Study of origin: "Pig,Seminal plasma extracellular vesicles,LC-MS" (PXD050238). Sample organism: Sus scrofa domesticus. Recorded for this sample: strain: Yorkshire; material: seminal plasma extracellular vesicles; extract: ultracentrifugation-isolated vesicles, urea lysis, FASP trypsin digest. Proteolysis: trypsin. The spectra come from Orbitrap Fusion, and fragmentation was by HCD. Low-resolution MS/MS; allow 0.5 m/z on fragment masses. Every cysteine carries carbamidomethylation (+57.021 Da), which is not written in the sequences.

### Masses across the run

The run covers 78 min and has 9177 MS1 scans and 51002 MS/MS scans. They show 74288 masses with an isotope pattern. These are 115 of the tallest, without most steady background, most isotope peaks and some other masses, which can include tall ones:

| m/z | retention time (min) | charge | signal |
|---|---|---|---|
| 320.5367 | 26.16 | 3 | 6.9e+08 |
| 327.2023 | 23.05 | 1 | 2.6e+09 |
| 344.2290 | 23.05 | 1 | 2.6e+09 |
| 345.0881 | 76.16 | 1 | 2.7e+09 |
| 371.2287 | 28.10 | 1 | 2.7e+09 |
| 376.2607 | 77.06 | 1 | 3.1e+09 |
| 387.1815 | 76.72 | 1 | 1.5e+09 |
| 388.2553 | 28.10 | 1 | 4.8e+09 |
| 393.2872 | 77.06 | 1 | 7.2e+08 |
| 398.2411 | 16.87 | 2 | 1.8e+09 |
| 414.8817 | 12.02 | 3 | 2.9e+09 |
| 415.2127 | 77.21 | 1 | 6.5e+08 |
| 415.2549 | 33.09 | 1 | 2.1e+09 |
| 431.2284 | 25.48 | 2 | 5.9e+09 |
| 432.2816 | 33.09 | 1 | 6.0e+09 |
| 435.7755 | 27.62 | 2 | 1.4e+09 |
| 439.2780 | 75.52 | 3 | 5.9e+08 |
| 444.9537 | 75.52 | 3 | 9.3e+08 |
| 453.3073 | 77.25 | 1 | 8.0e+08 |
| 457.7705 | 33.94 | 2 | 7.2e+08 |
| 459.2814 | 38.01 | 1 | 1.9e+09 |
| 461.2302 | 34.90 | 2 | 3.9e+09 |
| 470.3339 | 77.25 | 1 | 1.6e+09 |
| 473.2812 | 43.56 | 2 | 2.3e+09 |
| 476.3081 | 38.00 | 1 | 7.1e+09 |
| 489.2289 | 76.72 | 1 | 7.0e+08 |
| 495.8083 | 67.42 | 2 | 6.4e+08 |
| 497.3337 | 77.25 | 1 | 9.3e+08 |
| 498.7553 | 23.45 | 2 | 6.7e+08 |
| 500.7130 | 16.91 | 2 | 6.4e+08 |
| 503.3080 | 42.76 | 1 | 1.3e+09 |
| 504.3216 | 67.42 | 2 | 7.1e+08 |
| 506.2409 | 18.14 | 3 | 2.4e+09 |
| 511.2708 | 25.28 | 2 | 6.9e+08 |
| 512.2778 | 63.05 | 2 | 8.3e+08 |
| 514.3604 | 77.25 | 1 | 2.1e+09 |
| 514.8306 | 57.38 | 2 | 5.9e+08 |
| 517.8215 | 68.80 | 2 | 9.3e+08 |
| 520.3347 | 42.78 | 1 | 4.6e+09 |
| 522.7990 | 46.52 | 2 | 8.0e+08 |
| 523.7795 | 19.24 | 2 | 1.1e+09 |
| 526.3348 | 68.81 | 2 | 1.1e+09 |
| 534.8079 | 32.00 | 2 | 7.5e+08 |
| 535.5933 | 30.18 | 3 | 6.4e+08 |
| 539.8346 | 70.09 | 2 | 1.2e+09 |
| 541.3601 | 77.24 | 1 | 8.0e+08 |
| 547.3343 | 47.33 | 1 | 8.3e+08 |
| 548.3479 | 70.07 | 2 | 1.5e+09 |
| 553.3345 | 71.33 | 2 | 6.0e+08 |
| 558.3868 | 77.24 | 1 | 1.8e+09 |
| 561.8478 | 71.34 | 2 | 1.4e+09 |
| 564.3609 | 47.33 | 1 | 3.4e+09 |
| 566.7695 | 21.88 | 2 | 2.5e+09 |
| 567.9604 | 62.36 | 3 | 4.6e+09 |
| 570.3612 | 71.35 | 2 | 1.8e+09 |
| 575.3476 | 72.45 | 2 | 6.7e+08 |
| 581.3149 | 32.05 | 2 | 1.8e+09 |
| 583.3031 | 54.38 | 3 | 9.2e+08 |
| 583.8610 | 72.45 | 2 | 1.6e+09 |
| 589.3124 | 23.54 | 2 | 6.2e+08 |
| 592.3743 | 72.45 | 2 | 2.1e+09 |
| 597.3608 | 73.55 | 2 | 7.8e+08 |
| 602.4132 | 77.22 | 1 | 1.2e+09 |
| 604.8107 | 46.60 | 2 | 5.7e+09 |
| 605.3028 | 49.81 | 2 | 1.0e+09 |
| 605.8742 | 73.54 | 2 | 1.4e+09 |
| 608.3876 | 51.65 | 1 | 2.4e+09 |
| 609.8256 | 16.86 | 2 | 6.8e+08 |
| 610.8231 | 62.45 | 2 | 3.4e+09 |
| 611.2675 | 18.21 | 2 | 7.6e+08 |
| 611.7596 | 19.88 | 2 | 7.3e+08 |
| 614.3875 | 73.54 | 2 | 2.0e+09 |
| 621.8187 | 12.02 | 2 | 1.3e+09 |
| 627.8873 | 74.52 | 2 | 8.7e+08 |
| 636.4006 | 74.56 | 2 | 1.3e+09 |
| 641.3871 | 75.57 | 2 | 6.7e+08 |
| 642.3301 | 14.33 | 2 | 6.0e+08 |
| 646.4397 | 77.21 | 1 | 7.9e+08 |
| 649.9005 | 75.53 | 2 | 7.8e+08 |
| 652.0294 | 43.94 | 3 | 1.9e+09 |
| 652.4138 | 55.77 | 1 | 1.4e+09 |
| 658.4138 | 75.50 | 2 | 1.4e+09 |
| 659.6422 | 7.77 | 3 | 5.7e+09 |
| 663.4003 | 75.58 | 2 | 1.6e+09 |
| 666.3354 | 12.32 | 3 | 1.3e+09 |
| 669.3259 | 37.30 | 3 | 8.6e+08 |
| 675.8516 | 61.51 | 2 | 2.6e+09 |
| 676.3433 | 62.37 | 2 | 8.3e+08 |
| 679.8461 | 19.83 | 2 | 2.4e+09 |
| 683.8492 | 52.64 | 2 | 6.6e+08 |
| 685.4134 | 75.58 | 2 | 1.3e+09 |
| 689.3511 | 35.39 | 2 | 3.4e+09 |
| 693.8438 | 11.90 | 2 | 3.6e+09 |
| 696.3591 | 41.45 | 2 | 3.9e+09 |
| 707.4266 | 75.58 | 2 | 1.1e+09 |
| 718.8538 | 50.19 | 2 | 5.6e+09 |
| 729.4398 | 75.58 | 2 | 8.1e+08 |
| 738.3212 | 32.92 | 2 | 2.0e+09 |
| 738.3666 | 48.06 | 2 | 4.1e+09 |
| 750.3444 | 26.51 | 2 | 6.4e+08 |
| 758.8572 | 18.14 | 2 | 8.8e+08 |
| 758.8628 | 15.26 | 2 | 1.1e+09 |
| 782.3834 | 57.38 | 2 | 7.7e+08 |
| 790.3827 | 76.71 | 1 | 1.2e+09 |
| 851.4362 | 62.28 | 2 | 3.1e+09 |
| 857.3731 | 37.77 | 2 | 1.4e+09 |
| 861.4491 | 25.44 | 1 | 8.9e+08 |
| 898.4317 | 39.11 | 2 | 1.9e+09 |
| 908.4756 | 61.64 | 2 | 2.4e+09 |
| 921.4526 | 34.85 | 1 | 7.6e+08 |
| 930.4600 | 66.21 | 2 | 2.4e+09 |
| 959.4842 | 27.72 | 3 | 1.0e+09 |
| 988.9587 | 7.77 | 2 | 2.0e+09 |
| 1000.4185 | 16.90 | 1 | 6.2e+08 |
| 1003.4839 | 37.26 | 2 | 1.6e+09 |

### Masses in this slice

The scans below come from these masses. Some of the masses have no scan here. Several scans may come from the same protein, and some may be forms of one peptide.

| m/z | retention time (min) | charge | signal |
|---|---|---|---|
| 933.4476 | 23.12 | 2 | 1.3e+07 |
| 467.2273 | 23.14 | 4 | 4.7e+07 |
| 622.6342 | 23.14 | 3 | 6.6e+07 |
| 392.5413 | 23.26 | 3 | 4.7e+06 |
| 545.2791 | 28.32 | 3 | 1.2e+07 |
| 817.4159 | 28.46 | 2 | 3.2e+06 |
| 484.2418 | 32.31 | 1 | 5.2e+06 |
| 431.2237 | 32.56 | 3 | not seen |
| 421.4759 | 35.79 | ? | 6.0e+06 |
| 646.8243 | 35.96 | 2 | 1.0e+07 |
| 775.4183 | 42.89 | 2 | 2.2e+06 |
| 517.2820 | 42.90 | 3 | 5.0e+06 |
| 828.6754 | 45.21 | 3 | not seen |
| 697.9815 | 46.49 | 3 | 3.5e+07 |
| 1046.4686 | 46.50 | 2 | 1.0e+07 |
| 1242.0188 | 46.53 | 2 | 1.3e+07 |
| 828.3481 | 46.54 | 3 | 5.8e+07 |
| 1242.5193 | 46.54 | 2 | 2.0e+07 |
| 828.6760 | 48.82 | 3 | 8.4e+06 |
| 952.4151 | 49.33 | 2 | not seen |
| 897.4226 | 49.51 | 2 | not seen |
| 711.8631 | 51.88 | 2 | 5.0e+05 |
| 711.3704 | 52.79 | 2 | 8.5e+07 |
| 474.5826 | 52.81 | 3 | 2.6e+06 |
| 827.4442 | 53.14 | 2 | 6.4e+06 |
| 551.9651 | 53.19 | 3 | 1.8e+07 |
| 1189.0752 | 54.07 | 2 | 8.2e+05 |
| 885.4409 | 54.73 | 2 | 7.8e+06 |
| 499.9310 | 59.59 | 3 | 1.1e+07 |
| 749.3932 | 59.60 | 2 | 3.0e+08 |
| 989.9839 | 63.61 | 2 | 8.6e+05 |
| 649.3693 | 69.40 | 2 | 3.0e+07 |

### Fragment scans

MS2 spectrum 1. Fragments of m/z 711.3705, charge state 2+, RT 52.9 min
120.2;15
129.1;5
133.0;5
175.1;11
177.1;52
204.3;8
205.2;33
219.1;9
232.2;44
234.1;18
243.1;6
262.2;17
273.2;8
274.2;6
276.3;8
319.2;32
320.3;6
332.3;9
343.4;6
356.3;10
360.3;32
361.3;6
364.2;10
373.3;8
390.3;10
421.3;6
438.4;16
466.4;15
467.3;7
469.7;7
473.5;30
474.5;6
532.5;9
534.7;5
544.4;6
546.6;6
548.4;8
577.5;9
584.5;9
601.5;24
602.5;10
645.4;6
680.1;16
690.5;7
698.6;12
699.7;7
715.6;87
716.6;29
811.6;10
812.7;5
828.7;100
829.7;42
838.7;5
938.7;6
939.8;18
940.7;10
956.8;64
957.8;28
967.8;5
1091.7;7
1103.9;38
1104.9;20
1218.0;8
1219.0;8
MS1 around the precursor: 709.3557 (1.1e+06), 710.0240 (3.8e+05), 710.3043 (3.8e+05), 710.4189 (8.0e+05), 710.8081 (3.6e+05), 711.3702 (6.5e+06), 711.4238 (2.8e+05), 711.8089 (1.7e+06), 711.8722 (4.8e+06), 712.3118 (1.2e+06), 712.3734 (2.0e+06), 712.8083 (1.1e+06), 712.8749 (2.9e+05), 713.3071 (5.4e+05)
Identified fragments: 175.1 y1 | 232.2 y2 | 360.3 y3 | 473.5 y4 | 601.5 y5 | 715.6 y6 | 828.7 y7 | 956.8 y8 | 1103.9 y9 | 1218.0 y10 | 205.2 b2 | 319.2 b3 | 466.4 b4 | 343.4 y3-17 | 584.5 y5-17 | 698.6 y6-17 | 811.6 y7-17 | 938.7 y8-18 | 939.8 y8-17 | 577.5 b5-17 | 690.5 b6-17 | 177.1 a2 | 438.4 a4 | 120.2 Imm-F | 361.3 y3 M+1 | 474.5 y4 M+1 | 602.5 y5 M+1 | 716.6 y6 M+1 | 812.7 y7-17 M+1 | 829.7 y7 M+1 | 940.7 y8-17 M+1 | 957.8 y8 M+1 | 1104.9 y9 M+1
Call: GFNFQLNQLQGR 99%

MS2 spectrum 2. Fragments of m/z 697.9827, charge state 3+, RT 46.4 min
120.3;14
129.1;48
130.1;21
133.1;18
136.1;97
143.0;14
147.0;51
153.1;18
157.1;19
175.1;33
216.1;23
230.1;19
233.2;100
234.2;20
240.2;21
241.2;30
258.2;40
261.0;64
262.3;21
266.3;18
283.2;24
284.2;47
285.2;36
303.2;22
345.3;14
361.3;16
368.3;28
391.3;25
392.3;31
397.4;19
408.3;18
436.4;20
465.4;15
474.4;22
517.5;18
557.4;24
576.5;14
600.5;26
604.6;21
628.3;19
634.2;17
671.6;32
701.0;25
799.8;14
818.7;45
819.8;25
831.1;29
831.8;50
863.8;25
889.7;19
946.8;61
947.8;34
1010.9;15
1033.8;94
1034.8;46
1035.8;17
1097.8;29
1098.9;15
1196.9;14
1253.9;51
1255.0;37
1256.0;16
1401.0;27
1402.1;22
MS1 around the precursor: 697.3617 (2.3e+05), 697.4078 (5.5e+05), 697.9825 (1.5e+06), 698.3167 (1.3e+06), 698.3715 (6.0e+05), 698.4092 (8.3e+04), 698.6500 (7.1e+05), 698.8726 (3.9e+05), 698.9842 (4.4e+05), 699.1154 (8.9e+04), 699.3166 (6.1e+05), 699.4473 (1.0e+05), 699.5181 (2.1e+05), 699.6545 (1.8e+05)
Identified fragments: 284.2 y2 | 143.0 y2^2 | 397.4 y3 | 557.4 y4 | 671.6 y5 | 818.7 y6 | 889.7 y7 | 946.8 y8 | 1033.8 y9 | 517.5 y9^2 | 1196.9 y10 | 1253.9 y11 | 1401.0 y12 | 701.0 y12^2 | 831.1 y14^2 | 175.1 b2 | 303.2 b3 | 120.3 Imm-F | 136.1 Imm-Y | 819.8 y6 M+1 | 947.8 y8 M+1 | 1034.8 y9 M+1 | 1255.0 y11 M+1 | 1402.1 y12 M+1
Call: SSQEPYFGYSGAFNCLHK 99%

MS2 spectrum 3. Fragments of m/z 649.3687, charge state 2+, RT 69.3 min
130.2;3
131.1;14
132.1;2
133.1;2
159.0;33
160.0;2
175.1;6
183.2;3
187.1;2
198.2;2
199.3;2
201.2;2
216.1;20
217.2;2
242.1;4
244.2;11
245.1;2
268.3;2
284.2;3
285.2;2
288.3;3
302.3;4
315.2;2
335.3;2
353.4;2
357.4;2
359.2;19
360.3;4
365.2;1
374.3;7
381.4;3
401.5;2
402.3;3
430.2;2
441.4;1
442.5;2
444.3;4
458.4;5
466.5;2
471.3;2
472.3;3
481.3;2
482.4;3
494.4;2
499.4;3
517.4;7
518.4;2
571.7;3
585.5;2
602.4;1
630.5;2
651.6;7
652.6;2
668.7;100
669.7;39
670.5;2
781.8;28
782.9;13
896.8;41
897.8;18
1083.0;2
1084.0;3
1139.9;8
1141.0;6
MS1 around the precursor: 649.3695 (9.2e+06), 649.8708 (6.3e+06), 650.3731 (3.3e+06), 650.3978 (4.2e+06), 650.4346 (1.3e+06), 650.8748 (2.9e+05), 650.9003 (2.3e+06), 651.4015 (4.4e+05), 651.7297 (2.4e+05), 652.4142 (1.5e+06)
Identified fragments: 175.1 y1 | 288.3 y2 | 401.5 y3 | 458.4 y4 | 571.7 y5 | 668.7 y6 | 781.8 y7 | 896.8 y8 | 1083.0 y9 | 1139.9 y10 | 216.1 b3 | 402.3 b4 | 517.4 b5 | 630.5 b6 | 651.6 y6-17 | 499.4 b5-18 | 131.1 a2 | 374.3 a4 | 518.4 b5 M+1 | 652.6 y6-17 M+1 | 669.7 y6 M+1 | 782.9 y7 M+1 | 897.8 y8 M+1 | 1141.0 y10 M+1
Call: SAGWN[+0.9840]IPIGLLR 98%

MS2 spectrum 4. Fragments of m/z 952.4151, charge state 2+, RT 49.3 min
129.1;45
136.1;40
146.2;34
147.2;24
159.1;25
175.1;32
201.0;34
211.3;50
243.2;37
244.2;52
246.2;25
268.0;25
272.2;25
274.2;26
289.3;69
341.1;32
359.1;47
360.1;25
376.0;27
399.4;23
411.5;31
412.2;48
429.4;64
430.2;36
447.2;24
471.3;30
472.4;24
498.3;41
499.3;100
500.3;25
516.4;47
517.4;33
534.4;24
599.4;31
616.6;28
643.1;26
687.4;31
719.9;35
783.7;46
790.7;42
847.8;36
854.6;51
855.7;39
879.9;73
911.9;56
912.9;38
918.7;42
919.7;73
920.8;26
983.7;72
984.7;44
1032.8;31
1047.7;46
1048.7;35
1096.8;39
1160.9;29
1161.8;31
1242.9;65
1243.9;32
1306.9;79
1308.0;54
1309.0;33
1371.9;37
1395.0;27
Identified fragments: 616.6 y4 | 687.4 y5 | 847.8 y6 | 918.7 y7 | 1047.7 y8 | 1160.9 y9 | 289.3 b2 | 447.2 b4 | 534.4 b5 | 272.2 b2-17 | 429.4 b4-18 | 516.4 b5-18 | 1048.7 y8 M+1
Call: QCSASPLLEACAFM[+15.9949]M[+15.9949]R 99%

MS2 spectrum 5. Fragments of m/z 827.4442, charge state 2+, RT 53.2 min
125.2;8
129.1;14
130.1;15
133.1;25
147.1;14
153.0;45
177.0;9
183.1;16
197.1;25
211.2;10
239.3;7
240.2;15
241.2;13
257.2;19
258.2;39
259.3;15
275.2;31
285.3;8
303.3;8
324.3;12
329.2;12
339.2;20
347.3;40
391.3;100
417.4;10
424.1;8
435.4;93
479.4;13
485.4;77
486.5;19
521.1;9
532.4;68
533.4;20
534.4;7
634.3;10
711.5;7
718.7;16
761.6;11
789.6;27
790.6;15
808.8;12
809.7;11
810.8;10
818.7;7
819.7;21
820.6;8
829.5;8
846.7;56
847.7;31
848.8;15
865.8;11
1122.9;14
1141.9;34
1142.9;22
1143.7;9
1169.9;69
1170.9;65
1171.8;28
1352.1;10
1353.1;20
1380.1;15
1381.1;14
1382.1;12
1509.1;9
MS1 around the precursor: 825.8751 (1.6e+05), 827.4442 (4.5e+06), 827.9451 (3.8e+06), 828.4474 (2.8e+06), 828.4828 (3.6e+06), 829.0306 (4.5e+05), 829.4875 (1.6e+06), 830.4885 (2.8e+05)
Identified fragments: 147.1 y1 | 275.2 y2 | 485.4 y4 | 711.5 y6 | 808.8 y7 | 865.8 y8 | 1122.9 y10 | 417.4 b3 | 532.4 b4 | 718.7 b5 | 789.6 b6 | 846.7 b7 | 424.1 b7^2 | 521.1 b9^2 | 1169.9 b10 | 1380.1 b12 | 257.2 y2-18 | 829.5 b7-17 | 761.6 a6 | 486.5 y4 M+1 | 533.4 b4 M+1 | 790.6 b6 M+1 | 847.7 b7 M+1 | 1381.1 b12 M+1
Call: RFLDWAGPPEPLQK 99%

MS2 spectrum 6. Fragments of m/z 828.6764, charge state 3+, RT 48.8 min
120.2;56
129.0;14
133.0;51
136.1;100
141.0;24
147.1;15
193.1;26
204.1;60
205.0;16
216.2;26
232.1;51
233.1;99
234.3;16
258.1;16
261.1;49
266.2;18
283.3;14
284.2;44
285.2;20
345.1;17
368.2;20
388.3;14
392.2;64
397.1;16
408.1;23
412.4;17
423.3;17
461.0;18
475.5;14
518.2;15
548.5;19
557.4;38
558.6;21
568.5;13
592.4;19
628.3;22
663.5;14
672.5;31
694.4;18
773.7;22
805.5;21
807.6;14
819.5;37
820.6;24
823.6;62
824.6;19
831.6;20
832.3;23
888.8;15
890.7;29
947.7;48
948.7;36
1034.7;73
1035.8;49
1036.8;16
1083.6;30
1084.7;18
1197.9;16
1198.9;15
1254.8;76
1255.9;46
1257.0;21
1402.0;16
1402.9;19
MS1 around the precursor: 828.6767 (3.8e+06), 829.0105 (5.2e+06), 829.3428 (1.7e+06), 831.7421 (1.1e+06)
Identified fragments: 147.1 y1 | 284.2 y2 | 557.4 y4 | 672.5 y5 | 819.5 y6 | 890.7 y7 | 947.7 y8 | 1034.7 y9 | 518.2 y9^2 | 1197.9 y10 | 1254.8 y11 | 628.3 y11^2 | 1402.0 y12 | 831.6 y14^2 | 232.1 b2 | 392.2 b3 | 694.4 b6 | 1083.6 b9 | 548.5 b5-18 | 805.5 b7-18 | 204.1 a2 | 120.2 Imm-F | 136.1 Imm-Y | 820.6 y6 M+1 | 948.7 y8 M+1 | 1035.8 y9 M+1 | 1084.7 b9 M+1 | 1198.9 y10 M+1 | 1255.9 y11 M+1
Call: CACSSQEPYFGYSGAFN[+0.9840]CLHK 99%

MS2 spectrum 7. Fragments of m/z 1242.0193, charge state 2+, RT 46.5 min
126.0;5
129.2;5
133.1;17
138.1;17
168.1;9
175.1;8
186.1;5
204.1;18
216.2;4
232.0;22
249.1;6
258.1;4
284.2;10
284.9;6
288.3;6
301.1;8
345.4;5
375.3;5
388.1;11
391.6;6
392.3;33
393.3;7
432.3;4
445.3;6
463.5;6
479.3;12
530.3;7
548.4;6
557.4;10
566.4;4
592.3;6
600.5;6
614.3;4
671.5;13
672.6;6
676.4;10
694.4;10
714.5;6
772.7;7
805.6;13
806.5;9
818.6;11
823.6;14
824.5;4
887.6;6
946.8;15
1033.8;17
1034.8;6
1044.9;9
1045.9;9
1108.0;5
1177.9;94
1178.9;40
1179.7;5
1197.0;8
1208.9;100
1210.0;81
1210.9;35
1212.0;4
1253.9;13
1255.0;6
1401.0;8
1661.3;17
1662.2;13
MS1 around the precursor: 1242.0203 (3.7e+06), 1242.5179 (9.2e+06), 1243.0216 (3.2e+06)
Compared with scan 6, this peptide measures about 0.98 Da lighter. Recurring here: scan 6's b2, b3, b6, y2 and y4.
Identified fragments: 284.2 y2 | 557.4 y4 | 671.5 y5 | 818.6 y6 | 946.8 y8 | 1033.8 y9 | 1253.9 y11 | 1401.0 y12 | 232.0 b2 | 392.3 b3 | 479.3 b4 | 566.4 b5 | 694.4 b6 | 823.6 b7 | 129.2 y1-18 | 548.4 b5-18 | 676.4 b6-18 | 805.6 b7-18 | 133.1 a1 | 204.1 a2 | 393.3 b3 M+1 | 672.6 y5 M+1 | 824.5 b7 M+1 | 1034.8 y9 M+1 | 1255.0 y11 M+1
Call: CACSSQEPYFGYSGAFNCLHK 99%

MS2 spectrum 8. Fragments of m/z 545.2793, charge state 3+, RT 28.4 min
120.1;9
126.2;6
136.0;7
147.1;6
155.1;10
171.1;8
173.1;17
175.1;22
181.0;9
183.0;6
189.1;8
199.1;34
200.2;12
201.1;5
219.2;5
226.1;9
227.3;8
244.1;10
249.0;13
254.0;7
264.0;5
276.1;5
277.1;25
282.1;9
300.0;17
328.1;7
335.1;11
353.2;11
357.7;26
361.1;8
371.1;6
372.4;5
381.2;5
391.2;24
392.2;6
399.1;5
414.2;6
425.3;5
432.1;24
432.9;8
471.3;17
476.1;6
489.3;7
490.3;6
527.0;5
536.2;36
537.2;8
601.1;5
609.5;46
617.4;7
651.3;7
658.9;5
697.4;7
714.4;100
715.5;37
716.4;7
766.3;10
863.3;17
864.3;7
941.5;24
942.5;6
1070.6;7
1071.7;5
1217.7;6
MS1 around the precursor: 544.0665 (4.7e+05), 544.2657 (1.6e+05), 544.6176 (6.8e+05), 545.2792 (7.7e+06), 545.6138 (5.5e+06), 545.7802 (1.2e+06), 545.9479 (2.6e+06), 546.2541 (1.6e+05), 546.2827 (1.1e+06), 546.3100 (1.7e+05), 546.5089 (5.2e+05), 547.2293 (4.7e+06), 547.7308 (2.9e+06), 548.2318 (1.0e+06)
Identified fragments: 175.1 y1 | 361.1 y3 | 181.0 y3^2 | 489.3 y4 | 617.4 y5 | 714.4 y6 | 414.2 y7^2 | 941.5 y8 | 1070.6 y9 | 536.2 y9^2 | 1217.7 y10 | 609.5 y10^2 | 658.9 y11^2 | 697.4 y6-17 | 199.1 b2-18 | 300.0 b3-18 | 399.1 b4-18 | 189.1 a2 | 357.7 y9^3 or y6^2 | 471.3 y8^2 or y4-18 | 120.1 Imm-F | 715.5 y6 M+1 | 942.5 y8 M+1 | 1071.7 y9 M+1
Call: ESTVFENLPQKADR 99%

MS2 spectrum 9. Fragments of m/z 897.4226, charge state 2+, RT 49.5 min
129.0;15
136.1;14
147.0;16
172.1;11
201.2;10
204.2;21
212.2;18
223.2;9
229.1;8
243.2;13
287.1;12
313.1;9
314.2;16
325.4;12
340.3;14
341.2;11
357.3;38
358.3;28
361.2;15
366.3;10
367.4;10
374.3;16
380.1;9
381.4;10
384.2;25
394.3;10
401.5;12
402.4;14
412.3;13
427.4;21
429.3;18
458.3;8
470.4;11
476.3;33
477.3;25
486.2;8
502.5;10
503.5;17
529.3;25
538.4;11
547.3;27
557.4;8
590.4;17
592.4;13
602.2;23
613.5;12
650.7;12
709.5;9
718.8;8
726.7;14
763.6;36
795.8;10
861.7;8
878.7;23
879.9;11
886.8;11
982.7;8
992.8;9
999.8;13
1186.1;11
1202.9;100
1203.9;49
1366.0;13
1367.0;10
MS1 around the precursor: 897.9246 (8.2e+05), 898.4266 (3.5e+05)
Identified fragments: 147.0 y1 | 204.2 y2 | 590.4 y5 | 878.7 y7 | 1202.9 y10 | 602.2 y10^2 | 429.3 b5 | 592.4 b6 | 340.3 b4-18 | 412.3 b5-17 | 136.1 Imm-Y | 879.9 y7 M+1 | 1203.9 y10 M+1
Call: ADGNAYPNLCQLCIGK 99%

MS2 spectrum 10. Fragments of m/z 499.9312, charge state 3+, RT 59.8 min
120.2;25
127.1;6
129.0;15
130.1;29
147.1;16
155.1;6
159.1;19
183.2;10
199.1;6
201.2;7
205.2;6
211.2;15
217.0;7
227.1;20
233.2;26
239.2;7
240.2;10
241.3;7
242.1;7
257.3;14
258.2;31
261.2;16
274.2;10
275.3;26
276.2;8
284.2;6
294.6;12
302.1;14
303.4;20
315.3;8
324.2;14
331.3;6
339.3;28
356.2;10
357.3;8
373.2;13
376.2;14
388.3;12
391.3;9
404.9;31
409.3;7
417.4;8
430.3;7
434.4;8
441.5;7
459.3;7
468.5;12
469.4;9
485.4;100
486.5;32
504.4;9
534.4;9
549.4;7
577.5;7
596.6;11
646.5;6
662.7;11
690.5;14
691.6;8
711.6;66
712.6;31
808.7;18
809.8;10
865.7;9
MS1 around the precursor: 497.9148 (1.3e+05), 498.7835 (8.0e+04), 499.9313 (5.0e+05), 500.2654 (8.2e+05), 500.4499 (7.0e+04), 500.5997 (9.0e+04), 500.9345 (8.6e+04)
Against scan 5, this peptide measures about 156.10 Da lighter. The peaks in common include that scan's y1, y2, y4, y6, y7 and y8. Shifted by that mass: that scan's b3 to 261.2 (b2 here), b4 to 376.2 (b3 here), b7 to 690.5 (b6 here).
Identified fragments: 147.1 y1 | 275.3 y2 | 388.3 y3 | 485.4 y4 | 711.6 y6 | 356.2 y6^2 | 808.7 y7 | 404.9 y7^2 | 865.7 y8 | 261.2 b2 | 376.2 b3 | 690.5 b6 | 130.1 y1-17 | 257.3 y2-18 | 258.2 y2-17 | 233.2 a2 | 120.2 Imm-F | 159.1 Imm-W | 486.5 y4 M+1 | 691.6 b6 M+1 | 712.6 y6 M+1 | 809.8 y7 M+1
Call: FLDWAGPPEPLQK 99%

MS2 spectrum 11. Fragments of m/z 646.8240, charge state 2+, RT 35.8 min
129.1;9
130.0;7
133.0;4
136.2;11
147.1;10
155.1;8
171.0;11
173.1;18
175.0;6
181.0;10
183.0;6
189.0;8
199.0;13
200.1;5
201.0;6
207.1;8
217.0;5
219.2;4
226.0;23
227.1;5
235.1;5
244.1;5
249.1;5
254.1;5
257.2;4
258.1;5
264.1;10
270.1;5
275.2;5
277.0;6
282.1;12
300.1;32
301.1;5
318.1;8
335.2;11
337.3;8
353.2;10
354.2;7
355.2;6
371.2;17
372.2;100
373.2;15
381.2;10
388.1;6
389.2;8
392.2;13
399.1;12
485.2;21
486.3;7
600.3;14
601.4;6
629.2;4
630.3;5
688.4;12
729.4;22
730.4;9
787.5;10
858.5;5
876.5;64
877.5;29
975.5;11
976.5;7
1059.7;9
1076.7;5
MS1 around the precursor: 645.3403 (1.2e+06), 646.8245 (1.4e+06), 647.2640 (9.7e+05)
Relative to scan 8, this peptide measures about 341.18 Da lighter. Moved by the same mass: scan 8's y8 to 600.3 (y5 here), y9 to 729.4 (y6 here), y10 to 876.5 (y7 here).
Identified fragments: 147.1 y1 | 275.2 y2 | 372.2 y3 | 485.2 y4 | 600.3 y5 | 729.4 y6 | 876.5 y7 | 975.5 y8 | 1076.7 y9 | 217.0 b2 | 318.1 b3 | 129.1 y1-18 | 257.2 y2-18 | 258.1 y2-17 | 858.5 y7-18 | 199.0 b2-18 | 300.1 b3-18 | 399.1 b4-18 | 189.0 a2 | 389.2 a4 | 373.2 y3 M+1 | 486.3 y4 M+1 | 601.4 y5 M+1 | 730.4 y6 M+1 | 877.5 y7 M+1 | 976.5 y8 M+1
Call: ESTVFEN[+0.9840]LPQK 98%

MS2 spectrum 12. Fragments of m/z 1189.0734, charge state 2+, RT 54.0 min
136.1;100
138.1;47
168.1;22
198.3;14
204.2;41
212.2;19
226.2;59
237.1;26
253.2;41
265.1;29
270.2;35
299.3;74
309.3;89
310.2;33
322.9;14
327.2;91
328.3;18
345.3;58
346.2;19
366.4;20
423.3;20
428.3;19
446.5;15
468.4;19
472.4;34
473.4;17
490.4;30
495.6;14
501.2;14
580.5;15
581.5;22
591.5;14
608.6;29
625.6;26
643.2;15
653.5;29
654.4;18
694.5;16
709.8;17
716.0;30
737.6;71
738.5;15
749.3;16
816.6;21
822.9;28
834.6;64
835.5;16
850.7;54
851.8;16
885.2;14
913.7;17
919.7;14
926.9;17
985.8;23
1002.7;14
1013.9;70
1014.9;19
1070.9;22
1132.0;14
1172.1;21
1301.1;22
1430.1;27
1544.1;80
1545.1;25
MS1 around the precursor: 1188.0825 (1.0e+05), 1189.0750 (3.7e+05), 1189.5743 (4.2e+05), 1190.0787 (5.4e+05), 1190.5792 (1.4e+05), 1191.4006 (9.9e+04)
Identified fragments: 345.3 y2 | 834.6 y6 | 270.2 b2 | 608.6 b6 | 850.7 b8 | 1013.9 b9 | 1070.9 b10 | 1172.1 b11 | 1301.1 b12 | 1430.1 b13 | 1544.1 b14 | 885.2 b16^2 | 490.4 y3-18 | 816.6 y6-18 | 580.5 a6 | 822.9 a8 | 985.8 a9 | 591.5 b6-17 or y4-18 | 737.6 y5 or b7 | 136.1 Imm-Y | 835.5 y6 M+1 | 851.8 b8 M+1 | 1014.9 b9 M+1 | 1545.1 b14 M+1
Call: LRPVAAEIYGTEENPQTYYY 99%

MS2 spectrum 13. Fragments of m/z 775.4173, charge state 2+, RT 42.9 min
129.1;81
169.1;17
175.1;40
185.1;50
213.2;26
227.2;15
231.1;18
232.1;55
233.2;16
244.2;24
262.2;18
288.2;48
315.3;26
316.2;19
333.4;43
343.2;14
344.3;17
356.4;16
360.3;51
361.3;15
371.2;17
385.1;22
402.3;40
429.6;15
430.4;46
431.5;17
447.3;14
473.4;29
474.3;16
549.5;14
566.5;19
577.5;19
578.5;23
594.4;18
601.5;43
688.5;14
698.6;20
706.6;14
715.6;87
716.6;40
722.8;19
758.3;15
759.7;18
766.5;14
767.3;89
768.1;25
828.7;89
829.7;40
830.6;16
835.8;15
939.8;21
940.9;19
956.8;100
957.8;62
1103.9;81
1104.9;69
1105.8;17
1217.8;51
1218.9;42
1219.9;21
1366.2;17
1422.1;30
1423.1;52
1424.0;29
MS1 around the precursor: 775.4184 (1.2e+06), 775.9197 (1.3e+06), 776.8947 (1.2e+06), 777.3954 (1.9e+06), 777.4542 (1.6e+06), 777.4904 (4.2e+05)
Compared with scan 1, this peptide measures about 128.09 Da heavier. Shared peaks include scan 1's y3, y4, y5, y6, y7, y8, y9 and y10. Moved by the same mass: scan 1's b2 to 333.4 (b3 here), b3 to 447.3 (b4 here), b4 to 594.4 (b5 here).
Identified fragments: 175.1 y1 | 232.1 y2 | 360.3 y3 | 473.4 y4 | 601.5 y5 | 715.6 y6 | 828.7 y7 | 956.8 y8 | 1103.9 y9 | 1217.8 y10 | 1422.1 y12 | 333.4 b3 | 447.3 b4 | 594.4 b5 | 722.8 b6 | 835.8 b7 | 698.6 y6-17 | 315.3 b3-18 | 430.4 b4-17 | 577.5 b5-17 | 566.5 a5 | 766.5 p-18^2 | 361.3 y3 M+1 | 431.5 b4-17 M+1 | 716.6 y6 M+1 | 829.7 y7 M+1 | 957.8 y8 M+1 | 1104.9 y9 M+1 | 1218.9 y10 M+1
Call: KGFNFQLNQLQGR 99%

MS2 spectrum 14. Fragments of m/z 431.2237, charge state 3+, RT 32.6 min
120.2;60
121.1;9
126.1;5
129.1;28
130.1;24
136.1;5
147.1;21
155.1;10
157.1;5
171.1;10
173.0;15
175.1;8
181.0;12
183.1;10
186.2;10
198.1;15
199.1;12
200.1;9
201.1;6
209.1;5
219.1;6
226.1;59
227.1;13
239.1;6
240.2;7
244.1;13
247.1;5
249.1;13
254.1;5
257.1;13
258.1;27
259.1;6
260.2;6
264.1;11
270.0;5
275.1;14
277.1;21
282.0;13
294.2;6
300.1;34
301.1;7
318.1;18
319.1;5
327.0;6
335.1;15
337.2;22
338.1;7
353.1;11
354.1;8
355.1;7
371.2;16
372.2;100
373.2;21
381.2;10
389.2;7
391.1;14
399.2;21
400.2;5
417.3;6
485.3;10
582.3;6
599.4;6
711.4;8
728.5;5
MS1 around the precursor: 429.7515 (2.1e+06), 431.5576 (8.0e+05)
Relative to scan 11, this peptide measures about 0.98 Da lighter. Shared peaks include that scan's b3, y1, y2, y3 and y4.
Identified fragments: 147.1 y1 | 275.1 y2 | 372.2 y3 | 485.3 y4 | 599.4 y5 | 728.5 y6 | 318.1 b3 | 417.3 b4 | 129.1 y1-18 | 257.1 y2-18 | 258.1 y2-17 | 399.2 b4-18 | 300.1 y5^2 or b3-18 | 120.2 Imm-F | 373.2 y3 M+1 | 400.2 b4-18 M+1
Call: ESTVFENLPQK 99%

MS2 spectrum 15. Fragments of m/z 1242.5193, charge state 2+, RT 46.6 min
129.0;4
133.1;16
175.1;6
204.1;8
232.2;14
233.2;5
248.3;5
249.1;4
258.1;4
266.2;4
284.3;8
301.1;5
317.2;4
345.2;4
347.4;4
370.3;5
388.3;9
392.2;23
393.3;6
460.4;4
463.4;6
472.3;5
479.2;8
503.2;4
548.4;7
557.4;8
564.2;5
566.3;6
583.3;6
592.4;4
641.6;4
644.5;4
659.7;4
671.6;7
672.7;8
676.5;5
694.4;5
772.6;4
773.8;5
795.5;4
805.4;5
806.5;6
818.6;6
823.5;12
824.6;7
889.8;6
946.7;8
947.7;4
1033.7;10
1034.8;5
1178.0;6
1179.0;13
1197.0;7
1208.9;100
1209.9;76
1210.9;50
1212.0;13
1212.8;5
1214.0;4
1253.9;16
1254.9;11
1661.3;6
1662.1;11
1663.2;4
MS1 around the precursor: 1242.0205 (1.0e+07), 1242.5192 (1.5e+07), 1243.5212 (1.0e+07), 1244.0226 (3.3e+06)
Identified fragments: 284.3 y2 | 557.4 y4 | 671.6 y5 | 818.6 y6 | 889.8 y7 | 946.7 y8 | 1033.7 y9 | 1253.9 y11 | 232.2 b2 | 392.2 b3 | 479.2 b4 | 566.3 b5 | 694.4 b6 | 823.5 b7 | 266.2 y2-18 | 548.4 b5-18 | 676.5 b6-18 | 805.4 b7-18 | 806.5 b7-17 | 133.1 a1 | 795.5 a7 | 393.3 b3 M+1 | 824.6 b7 M+1 | 947.7 y8 M+1 | 1034.8 y9 M+1 | 1254.9 y11 M+1
Call: CACSSQEPYFGYSGAFNCLHK picked at isotope +1 99%

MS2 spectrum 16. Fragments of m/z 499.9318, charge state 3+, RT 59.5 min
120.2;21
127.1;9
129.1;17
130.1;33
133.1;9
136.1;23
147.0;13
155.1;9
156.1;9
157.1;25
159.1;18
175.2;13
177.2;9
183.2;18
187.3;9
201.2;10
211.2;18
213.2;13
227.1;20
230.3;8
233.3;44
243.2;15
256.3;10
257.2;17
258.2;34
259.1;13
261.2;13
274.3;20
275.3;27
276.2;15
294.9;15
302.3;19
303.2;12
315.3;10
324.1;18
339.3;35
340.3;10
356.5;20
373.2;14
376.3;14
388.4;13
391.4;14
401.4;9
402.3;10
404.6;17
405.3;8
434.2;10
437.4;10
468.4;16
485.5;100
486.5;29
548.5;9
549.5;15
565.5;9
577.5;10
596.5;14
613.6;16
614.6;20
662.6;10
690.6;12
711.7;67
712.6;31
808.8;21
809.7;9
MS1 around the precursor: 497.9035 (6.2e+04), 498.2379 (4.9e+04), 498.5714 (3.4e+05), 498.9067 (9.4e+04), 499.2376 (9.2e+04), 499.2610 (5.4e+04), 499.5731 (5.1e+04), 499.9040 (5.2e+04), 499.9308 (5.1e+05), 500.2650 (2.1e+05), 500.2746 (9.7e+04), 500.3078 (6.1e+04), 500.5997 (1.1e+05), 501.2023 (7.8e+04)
The same precursor as scan 10 and at about the same time. Shared peaks include that scan's b3, b6, y2, y3, y4, y6, y6^2 and y7.
Identified fragments: 275.3 y2 | 388.4 y3 | 485.5 y4 | 614.6 y5 | 711.7 y6 | 356.5 y6^2 | 808.8 y7 | 261.2 b2 | 376.3 b3 | 690.6 b6 | 233.3 a2 | 486.5 y4 M+1 | 712.6 y6 M+1 | 809.7 y7 M+1
Call: FLDWAGPPEPLQK 99%

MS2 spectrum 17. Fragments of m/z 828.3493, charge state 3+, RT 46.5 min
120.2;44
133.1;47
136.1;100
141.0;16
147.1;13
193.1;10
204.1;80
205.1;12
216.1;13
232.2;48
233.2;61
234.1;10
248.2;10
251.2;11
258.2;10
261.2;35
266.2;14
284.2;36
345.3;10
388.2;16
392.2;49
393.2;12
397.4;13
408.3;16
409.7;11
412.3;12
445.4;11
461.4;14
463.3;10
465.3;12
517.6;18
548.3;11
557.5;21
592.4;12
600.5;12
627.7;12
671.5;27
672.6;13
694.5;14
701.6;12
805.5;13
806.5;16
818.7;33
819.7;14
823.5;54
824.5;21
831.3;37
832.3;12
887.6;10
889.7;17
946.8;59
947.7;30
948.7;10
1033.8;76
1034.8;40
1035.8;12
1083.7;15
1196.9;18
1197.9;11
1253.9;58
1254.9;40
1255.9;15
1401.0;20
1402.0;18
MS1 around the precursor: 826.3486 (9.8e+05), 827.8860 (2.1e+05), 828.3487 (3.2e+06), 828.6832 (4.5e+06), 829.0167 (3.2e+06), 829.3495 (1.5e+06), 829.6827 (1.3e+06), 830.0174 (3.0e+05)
The same neutral mass as scan 7, at another charge and at about the same time. Recurring here: that scan's y2, y4, y5, y6, y8, y9, y11 and y12.
Identified fragments: 147.1 y1 | 284.2 y2 | 397.4 y3 | 557.5 y4 | 671.5 y5 | 818.7 y6 | 889.7 y7 | 445.4 y7^2 | 946.8 y8 | 1033.8 y9 | 517.6 y9^2 | 1196.9 y10 | 1253.9 y11 | 627.7 y11^2 | 1401.0 y12 | 831.3 y14^2 | 232.2 b2 | 392.2 b3 | 694.5 b6 | 823.5 b7 | 1083.7 b9 | 461.4 b4-18 | 548.3 b5-18 | 805.5 b7-18 | 806.5 b7-17 | 133.1 a1 | 204.1 a2 | 120.2 Imm-F | 136.1 Imm-Y | 393.2 b3 M+1 | 672.6 y5 M+1 | 819.7 y6 M+1 | 824.5 b7 M+1 | 947.7 y8 M+1 | 1034.8 y9 M+1 | 1197.9 y10 M+1 | 1254.9 y11 M+1 | 1402.0 y12 M+1
Call: CACSSQEPYFGYSGAFNCLHK 99%

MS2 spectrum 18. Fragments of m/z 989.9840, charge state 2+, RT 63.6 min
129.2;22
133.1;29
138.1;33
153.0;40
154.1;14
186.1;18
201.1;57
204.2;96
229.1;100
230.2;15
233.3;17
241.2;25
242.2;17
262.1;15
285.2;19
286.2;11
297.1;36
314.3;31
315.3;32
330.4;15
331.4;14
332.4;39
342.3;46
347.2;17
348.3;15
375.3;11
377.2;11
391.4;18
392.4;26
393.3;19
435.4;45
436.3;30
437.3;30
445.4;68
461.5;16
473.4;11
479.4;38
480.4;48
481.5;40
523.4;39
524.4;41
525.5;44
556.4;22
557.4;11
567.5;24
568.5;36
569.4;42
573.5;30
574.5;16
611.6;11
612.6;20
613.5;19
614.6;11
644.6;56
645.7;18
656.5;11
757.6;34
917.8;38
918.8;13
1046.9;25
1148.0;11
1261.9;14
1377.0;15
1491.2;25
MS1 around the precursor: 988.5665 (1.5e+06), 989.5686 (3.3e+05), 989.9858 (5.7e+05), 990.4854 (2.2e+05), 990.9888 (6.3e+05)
Identified fragments: 204.2 y2 | 332.4 y3 | 445.4 y4 | 573.5 y5 | 644.6 y6 | 757.6 y7 | 917.8 y8 | 1046.9 y9 | 1261.9 y11 | 1377.0 y12 | 229.1 b2 | 342.3 b3 | 129.2 y1-18 | 186.1 y2-18 | 556.4 y5-17 | 201.1 a2 | 461.5 a4 | 314.3 a3 or y3-18 | 645.7 y6 M+1 | 918.8 y8 M+1
Call: N[+0.9840]LLFNDNTECLAQLQGK 98%

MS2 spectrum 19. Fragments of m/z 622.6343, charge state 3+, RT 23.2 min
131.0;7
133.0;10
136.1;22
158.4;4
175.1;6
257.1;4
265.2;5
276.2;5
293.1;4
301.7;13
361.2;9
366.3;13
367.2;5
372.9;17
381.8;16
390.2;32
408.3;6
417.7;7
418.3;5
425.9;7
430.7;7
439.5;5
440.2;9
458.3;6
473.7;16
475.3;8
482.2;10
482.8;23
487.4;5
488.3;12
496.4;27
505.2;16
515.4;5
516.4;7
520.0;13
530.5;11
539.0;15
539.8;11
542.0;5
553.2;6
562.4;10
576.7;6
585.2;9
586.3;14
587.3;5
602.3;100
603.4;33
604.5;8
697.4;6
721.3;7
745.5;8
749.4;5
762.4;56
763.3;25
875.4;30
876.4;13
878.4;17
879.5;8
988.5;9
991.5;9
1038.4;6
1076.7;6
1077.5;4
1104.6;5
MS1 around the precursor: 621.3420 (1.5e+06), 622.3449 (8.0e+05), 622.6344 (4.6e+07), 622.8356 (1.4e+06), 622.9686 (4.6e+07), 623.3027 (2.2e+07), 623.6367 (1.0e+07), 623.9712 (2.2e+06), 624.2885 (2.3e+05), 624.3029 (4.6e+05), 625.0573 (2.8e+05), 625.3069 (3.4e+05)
Identified fragments: 175.1 y1 | 276.2 y2 | 390.2 y3 | 505.2 y4 | 602.3 y5 | 301.7 y5^2 | 381.8 y6^2 | 875.4 y7 | 988.5 y8 | 458.3 b4 | 586.3 b5 | 749.4 b6 | 878.4 b7 | 991.5 b8 | 496.4 b8^2 | 1104.6 b9 | 488.3 y4-17 | 585.2 y5-17 | 430.7 b7-18^2 | 721.3 a6 | 440.2 b4-18 or b7^2 | 762.4 y6 or y12^2 | 136.1 Imm-Y | 587.3 b5 M+1 | 603.4 y5 M+1 | 876.4 y7 M+1 | 879.5 b7 M+1
Call: ADRDKYELLCPDNTR 99%

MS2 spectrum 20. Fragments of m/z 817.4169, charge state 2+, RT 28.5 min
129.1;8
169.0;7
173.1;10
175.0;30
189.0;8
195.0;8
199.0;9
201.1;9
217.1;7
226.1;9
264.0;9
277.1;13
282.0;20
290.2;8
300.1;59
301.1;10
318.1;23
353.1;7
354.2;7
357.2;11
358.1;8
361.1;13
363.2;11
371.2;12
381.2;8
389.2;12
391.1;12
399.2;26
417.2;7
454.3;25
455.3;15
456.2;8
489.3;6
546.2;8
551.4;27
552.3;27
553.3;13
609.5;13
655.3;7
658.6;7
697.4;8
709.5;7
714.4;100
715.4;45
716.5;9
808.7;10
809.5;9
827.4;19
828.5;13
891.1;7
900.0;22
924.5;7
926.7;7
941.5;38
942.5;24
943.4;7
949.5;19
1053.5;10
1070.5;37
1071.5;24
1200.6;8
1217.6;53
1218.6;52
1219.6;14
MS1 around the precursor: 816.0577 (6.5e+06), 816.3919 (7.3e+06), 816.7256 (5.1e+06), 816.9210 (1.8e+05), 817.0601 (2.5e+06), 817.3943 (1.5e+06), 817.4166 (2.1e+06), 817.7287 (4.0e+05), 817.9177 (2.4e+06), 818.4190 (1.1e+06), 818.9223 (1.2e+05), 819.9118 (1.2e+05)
Same neutral mass as scan 8, in a different charge state and at about the same time. The peaks in common include scan 8's y1, y3, y4, y6, y8, y9, y10 and y10^2.
Identified fragments: 175.0 y1 | 361.1 y3 | 489.3 y4 | 714.4 y6 | 827.4 y7 | 941.5 y8 | 1070.5 y9 | 1217.6 y10 | 609.5 y10^2 | 709.5 y12^2 | 217.1 b2 | 318.1 b3 | 417.2 b4 | 697.4 y6-17 | 924.5 y8-17 | 1053.5 y9-17 | 1200.6 y10-17 | 199.0 b2-18 | 300.1 b3-18 | 399.2 b4-18 | 546.2 b5-18 | 189.0 a2 | 389.2 a4 | 808.7 p-18^2 | 715.4 y6 M+1 | 828.5 y7 M+1 | 942.5 y8 M+1 | 1071.5 y9 M+1
Call: ESTVFENLPQKADR 99%

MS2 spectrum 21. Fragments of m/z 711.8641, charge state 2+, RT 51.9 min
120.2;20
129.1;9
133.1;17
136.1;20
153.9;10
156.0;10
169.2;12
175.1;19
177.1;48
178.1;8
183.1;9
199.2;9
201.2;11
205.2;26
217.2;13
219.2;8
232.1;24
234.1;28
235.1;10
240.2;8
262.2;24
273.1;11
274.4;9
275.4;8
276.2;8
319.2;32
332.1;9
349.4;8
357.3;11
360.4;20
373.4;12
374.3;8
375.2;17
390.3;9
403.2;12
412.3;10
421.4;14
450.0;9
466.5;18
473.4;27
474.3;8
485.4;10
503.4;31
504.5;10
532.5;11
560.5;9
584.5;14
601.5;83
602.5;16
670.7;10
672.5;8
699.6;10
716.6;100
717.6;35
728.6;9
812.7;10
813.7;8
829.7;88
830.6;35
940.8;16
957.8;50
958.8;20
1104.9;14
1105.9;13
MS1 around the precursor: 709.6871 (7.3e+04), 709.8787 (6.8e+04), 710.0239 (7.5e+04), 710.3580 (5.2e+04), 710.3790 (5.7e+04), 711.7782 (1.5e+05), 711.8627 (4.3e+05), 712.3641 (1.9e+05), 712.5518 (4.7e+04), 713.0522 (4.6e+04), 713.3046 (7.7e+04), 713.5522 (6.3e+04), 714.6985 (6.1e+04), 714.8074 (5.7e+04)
Compared with scan 1, this peptide measures about 0.99 Da heavier. The peaks in common include scan 1's b2, b3, b4, y1, y2, y3, y4 and y5.
Identified fragments: 175.1 y1 | 232.1 y2 | 360.4 y3 | 473.4 y4 | 601.5 y5 | 716.6 y6 | 829.7 y7 | 957.8 y8 | 1104.9 y9 | 205.2 b2 | 319.2 b3 | 466.5 b4 | 584.5 y5-17 | 699.6 y6-17 | 177.1 a2 | 120.2 Imm-F | 474.3 y4 M+1 | 602.5 y5 M+1 | 717.6 y6 M+1 | 830.6 y7 M+1 | 958.8 y8 M+1
Call: GFNFQLN[+0.9840]QLQGR 85% or GFNFQLNQ[+0.9840]LQGR 10%

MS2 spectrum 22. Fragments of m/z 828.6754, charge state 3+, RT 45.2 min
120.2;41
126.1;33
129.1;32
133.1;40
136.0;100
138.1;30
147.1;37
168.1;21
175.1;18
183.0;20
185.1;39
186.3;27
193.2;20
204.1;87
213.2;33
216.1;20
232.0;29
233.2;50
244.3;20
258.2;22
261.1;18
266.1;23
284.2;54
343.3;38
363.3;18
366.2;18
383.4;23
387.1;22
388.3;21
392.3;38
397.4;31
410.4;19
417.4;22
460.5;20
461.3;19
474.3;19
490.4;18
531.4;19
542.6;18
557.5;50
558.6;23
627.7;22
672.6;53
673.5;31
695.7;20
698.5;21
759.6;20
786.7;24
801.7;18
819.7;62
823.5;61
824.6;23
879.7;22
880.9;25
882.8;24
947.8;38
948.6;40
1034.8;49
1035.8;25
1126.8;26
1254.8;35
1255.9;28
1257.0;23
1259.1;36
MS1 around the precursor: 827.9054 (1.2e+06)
Same precursor as scan 6, but 4 min earlier. The peaks in common include that scan's y1, y2, y4, y5, y6, y8, y9 and y11.
Identified fragments: 147.1 y1 | 284.2 y2 | 397.4 y3 | 557.5 y4 | 672.6 y5 | 819.7 y6 | 410.4 y6^2 | 947.8 y8 | 1034.8 y9 | 1254.8 y11 | 392.3 b3 | 823.5 b7 | 542.6 b9^2 | 801.7 y6-18 | 133.1 a1 | 120.2 Imm-F | 136.0 Imm-Y | 558.6 y4 M+1 | 824.6 b7 M+1 | 1035.8 y9 M+1 | 1255.9 y11 M+1
Call: CACSSQEPYFGYSGAFN[+0.9840]CLHK 98%

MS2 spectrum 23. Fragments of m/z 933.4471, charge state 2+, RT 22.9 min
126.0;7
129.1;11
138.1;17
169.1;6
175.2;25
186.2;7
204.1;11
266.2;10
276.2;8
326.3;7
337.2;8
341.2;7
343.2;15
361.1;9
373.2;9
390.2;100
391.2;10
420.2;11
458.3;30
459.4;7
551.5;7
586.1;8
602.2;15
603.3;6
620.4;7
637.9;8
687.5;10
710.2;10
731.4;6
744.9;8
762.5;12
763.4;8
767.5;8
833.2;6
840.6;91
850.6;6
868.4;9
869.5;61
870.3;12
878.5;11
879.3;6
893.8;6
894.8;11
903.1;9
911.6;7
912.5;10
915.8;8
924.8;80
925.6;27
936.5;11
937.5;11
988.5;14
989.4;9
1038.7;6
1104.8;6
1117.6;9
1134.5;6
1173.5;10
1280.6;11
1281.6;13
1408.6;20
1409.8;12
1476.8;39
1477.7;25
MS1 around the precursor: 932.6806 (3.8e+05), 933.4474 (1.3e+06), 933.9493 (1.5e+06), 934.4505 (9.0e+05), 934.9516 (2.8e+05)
The same neutral mass as scan 19, in a different charge state and at about the same time. The peaks in common include that scan's b5, b7, b9, y1, y2, y3, y5 and y8.
Identified fragments: 175.2 y1 | 276.2 y2 | 390.2 y3 | 602.2 y5 | 988.5 y8 | 1117.6 y9 | 1280.6 y10 | 1408.6 y11 | 840.6 y13^2 | 343.2 b3 | 458.3 b4 | 586.1 b5 | 878.5 b7 | 1104.8 b9 | 1476.8 b12 | 373.2 y3-17 | 169.1 b2-18 | 326.3 b3-17 | 731.4 b6-18 | 762.5 y6 or y12^2 | 924.8 p-18^2 | 391.2 y3 M+1 | 459.4 b4 M+1 | 603.3 y5 M+1 | 879.3 b7 M+1 | 989.4 y8 M+1 | 1409.8 y11 M+1 | 1477.7 b12 M+1
Call: ADRDKYELLCPDNTR 99%

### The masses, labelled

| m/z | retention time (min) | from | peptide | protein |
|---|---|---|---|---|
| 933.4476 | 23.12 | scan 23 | ADRDKYELLCPDNTR | LTF |
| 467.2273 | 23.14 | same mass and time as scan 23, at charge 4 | ADRDKYELLCPDNTR | LTF |
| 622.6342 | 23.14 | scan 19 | ADRDKYELLCPDNTR | LTF |
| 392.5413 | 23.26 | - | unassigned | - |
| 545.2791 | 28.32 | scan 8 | ESTVFENLPQKADR | LTF |
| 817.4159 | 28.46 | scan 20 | ESTVFENLPQKADR | LTF |
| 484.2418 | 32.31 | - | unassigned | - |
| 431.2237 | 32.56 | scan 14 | ESTVFENLPQK | LTF |
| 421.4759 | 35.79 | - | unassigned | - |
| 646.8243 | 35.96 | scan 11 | ESTVFEN[+0.9840]LPQK | LTF |
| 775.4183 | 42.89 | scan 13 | KGFNFQLNQLQGR | LTF |
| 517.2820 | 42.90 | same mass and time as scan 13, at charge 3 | KGFNFQLNQLQGR | LTF |
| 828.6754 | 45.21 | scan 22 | CACSSQEPYFGYSGAFN[+0.9840]CLHK | LTF |
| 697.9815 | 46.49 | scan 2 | SSQEPYFGYSGAFNCLHK | LTF |
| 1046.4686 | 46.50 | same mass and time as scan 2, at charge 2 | SSQEPYFGYSGAFNCLHK | LTF |
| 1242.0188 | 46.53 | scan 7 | CACSSQEPYFGYSGAFNCLHK | LTF |
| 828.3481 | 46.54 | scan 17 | CACSSQEPYFGYSGAFNCLHK | LTF |
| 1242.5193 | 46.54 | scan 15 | CACSSQEPYFGYSGAFNCLHK picked at isotope +1 | LTF |
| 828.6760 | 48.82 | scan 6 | CACSSQEPYFGYSGAFN[+0.9840]CLHK | LTF |
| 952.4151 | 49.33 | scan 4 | QCSASPLLEACAFM[+15.9949]M[+15.9949]R | a variant or close relative of LTF |
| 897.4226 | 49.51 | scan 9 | ADGNAYPNLCQLCIGK | LTF |
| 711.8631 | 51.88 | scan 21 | GFNFQLN[+0.9840]QLQGR (site uncertain) | LTF |
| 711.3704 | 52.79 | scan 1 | GFNFQLNQLQGR | LTF |
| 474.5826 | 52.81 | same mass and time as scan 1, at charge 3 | GFNFQLNQLQGR | LTF |
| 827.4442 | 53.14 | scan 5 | RFLDWAGPPEPLQK | LTF |
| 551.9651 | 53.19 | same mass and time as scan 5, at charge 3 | RFLDWAGPPEPLQK | LTF |
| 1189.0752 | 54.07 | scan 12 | LRPVAAEIYGTEENPQTYYY | LTF |
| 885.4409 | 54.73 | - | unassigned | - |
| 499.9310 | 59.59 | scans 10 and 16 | FLDWAGPPEPLQK | LTF |
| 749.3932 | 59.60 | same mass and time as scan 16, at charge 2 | FLDWAGPPEPLQK | LTF |
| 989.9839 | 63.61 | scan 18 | N[+0.9840]LLFNDNTECLAQLQGK | a variant or close relative of LTF |
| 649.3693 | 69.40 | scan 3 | SAGWN[+0.9840]IPIGLLR | LTF |

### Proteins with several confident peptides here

- Scans 1, 2, 3, 4, 5, 6, 7, 8, 9, 10, 11, 12, 13, 14, 15, 16, 17, 18, 19, 20, 21, 22 and 23: 14 peptides of Lactotransferrin (LTF, P14632) or of its close relatives.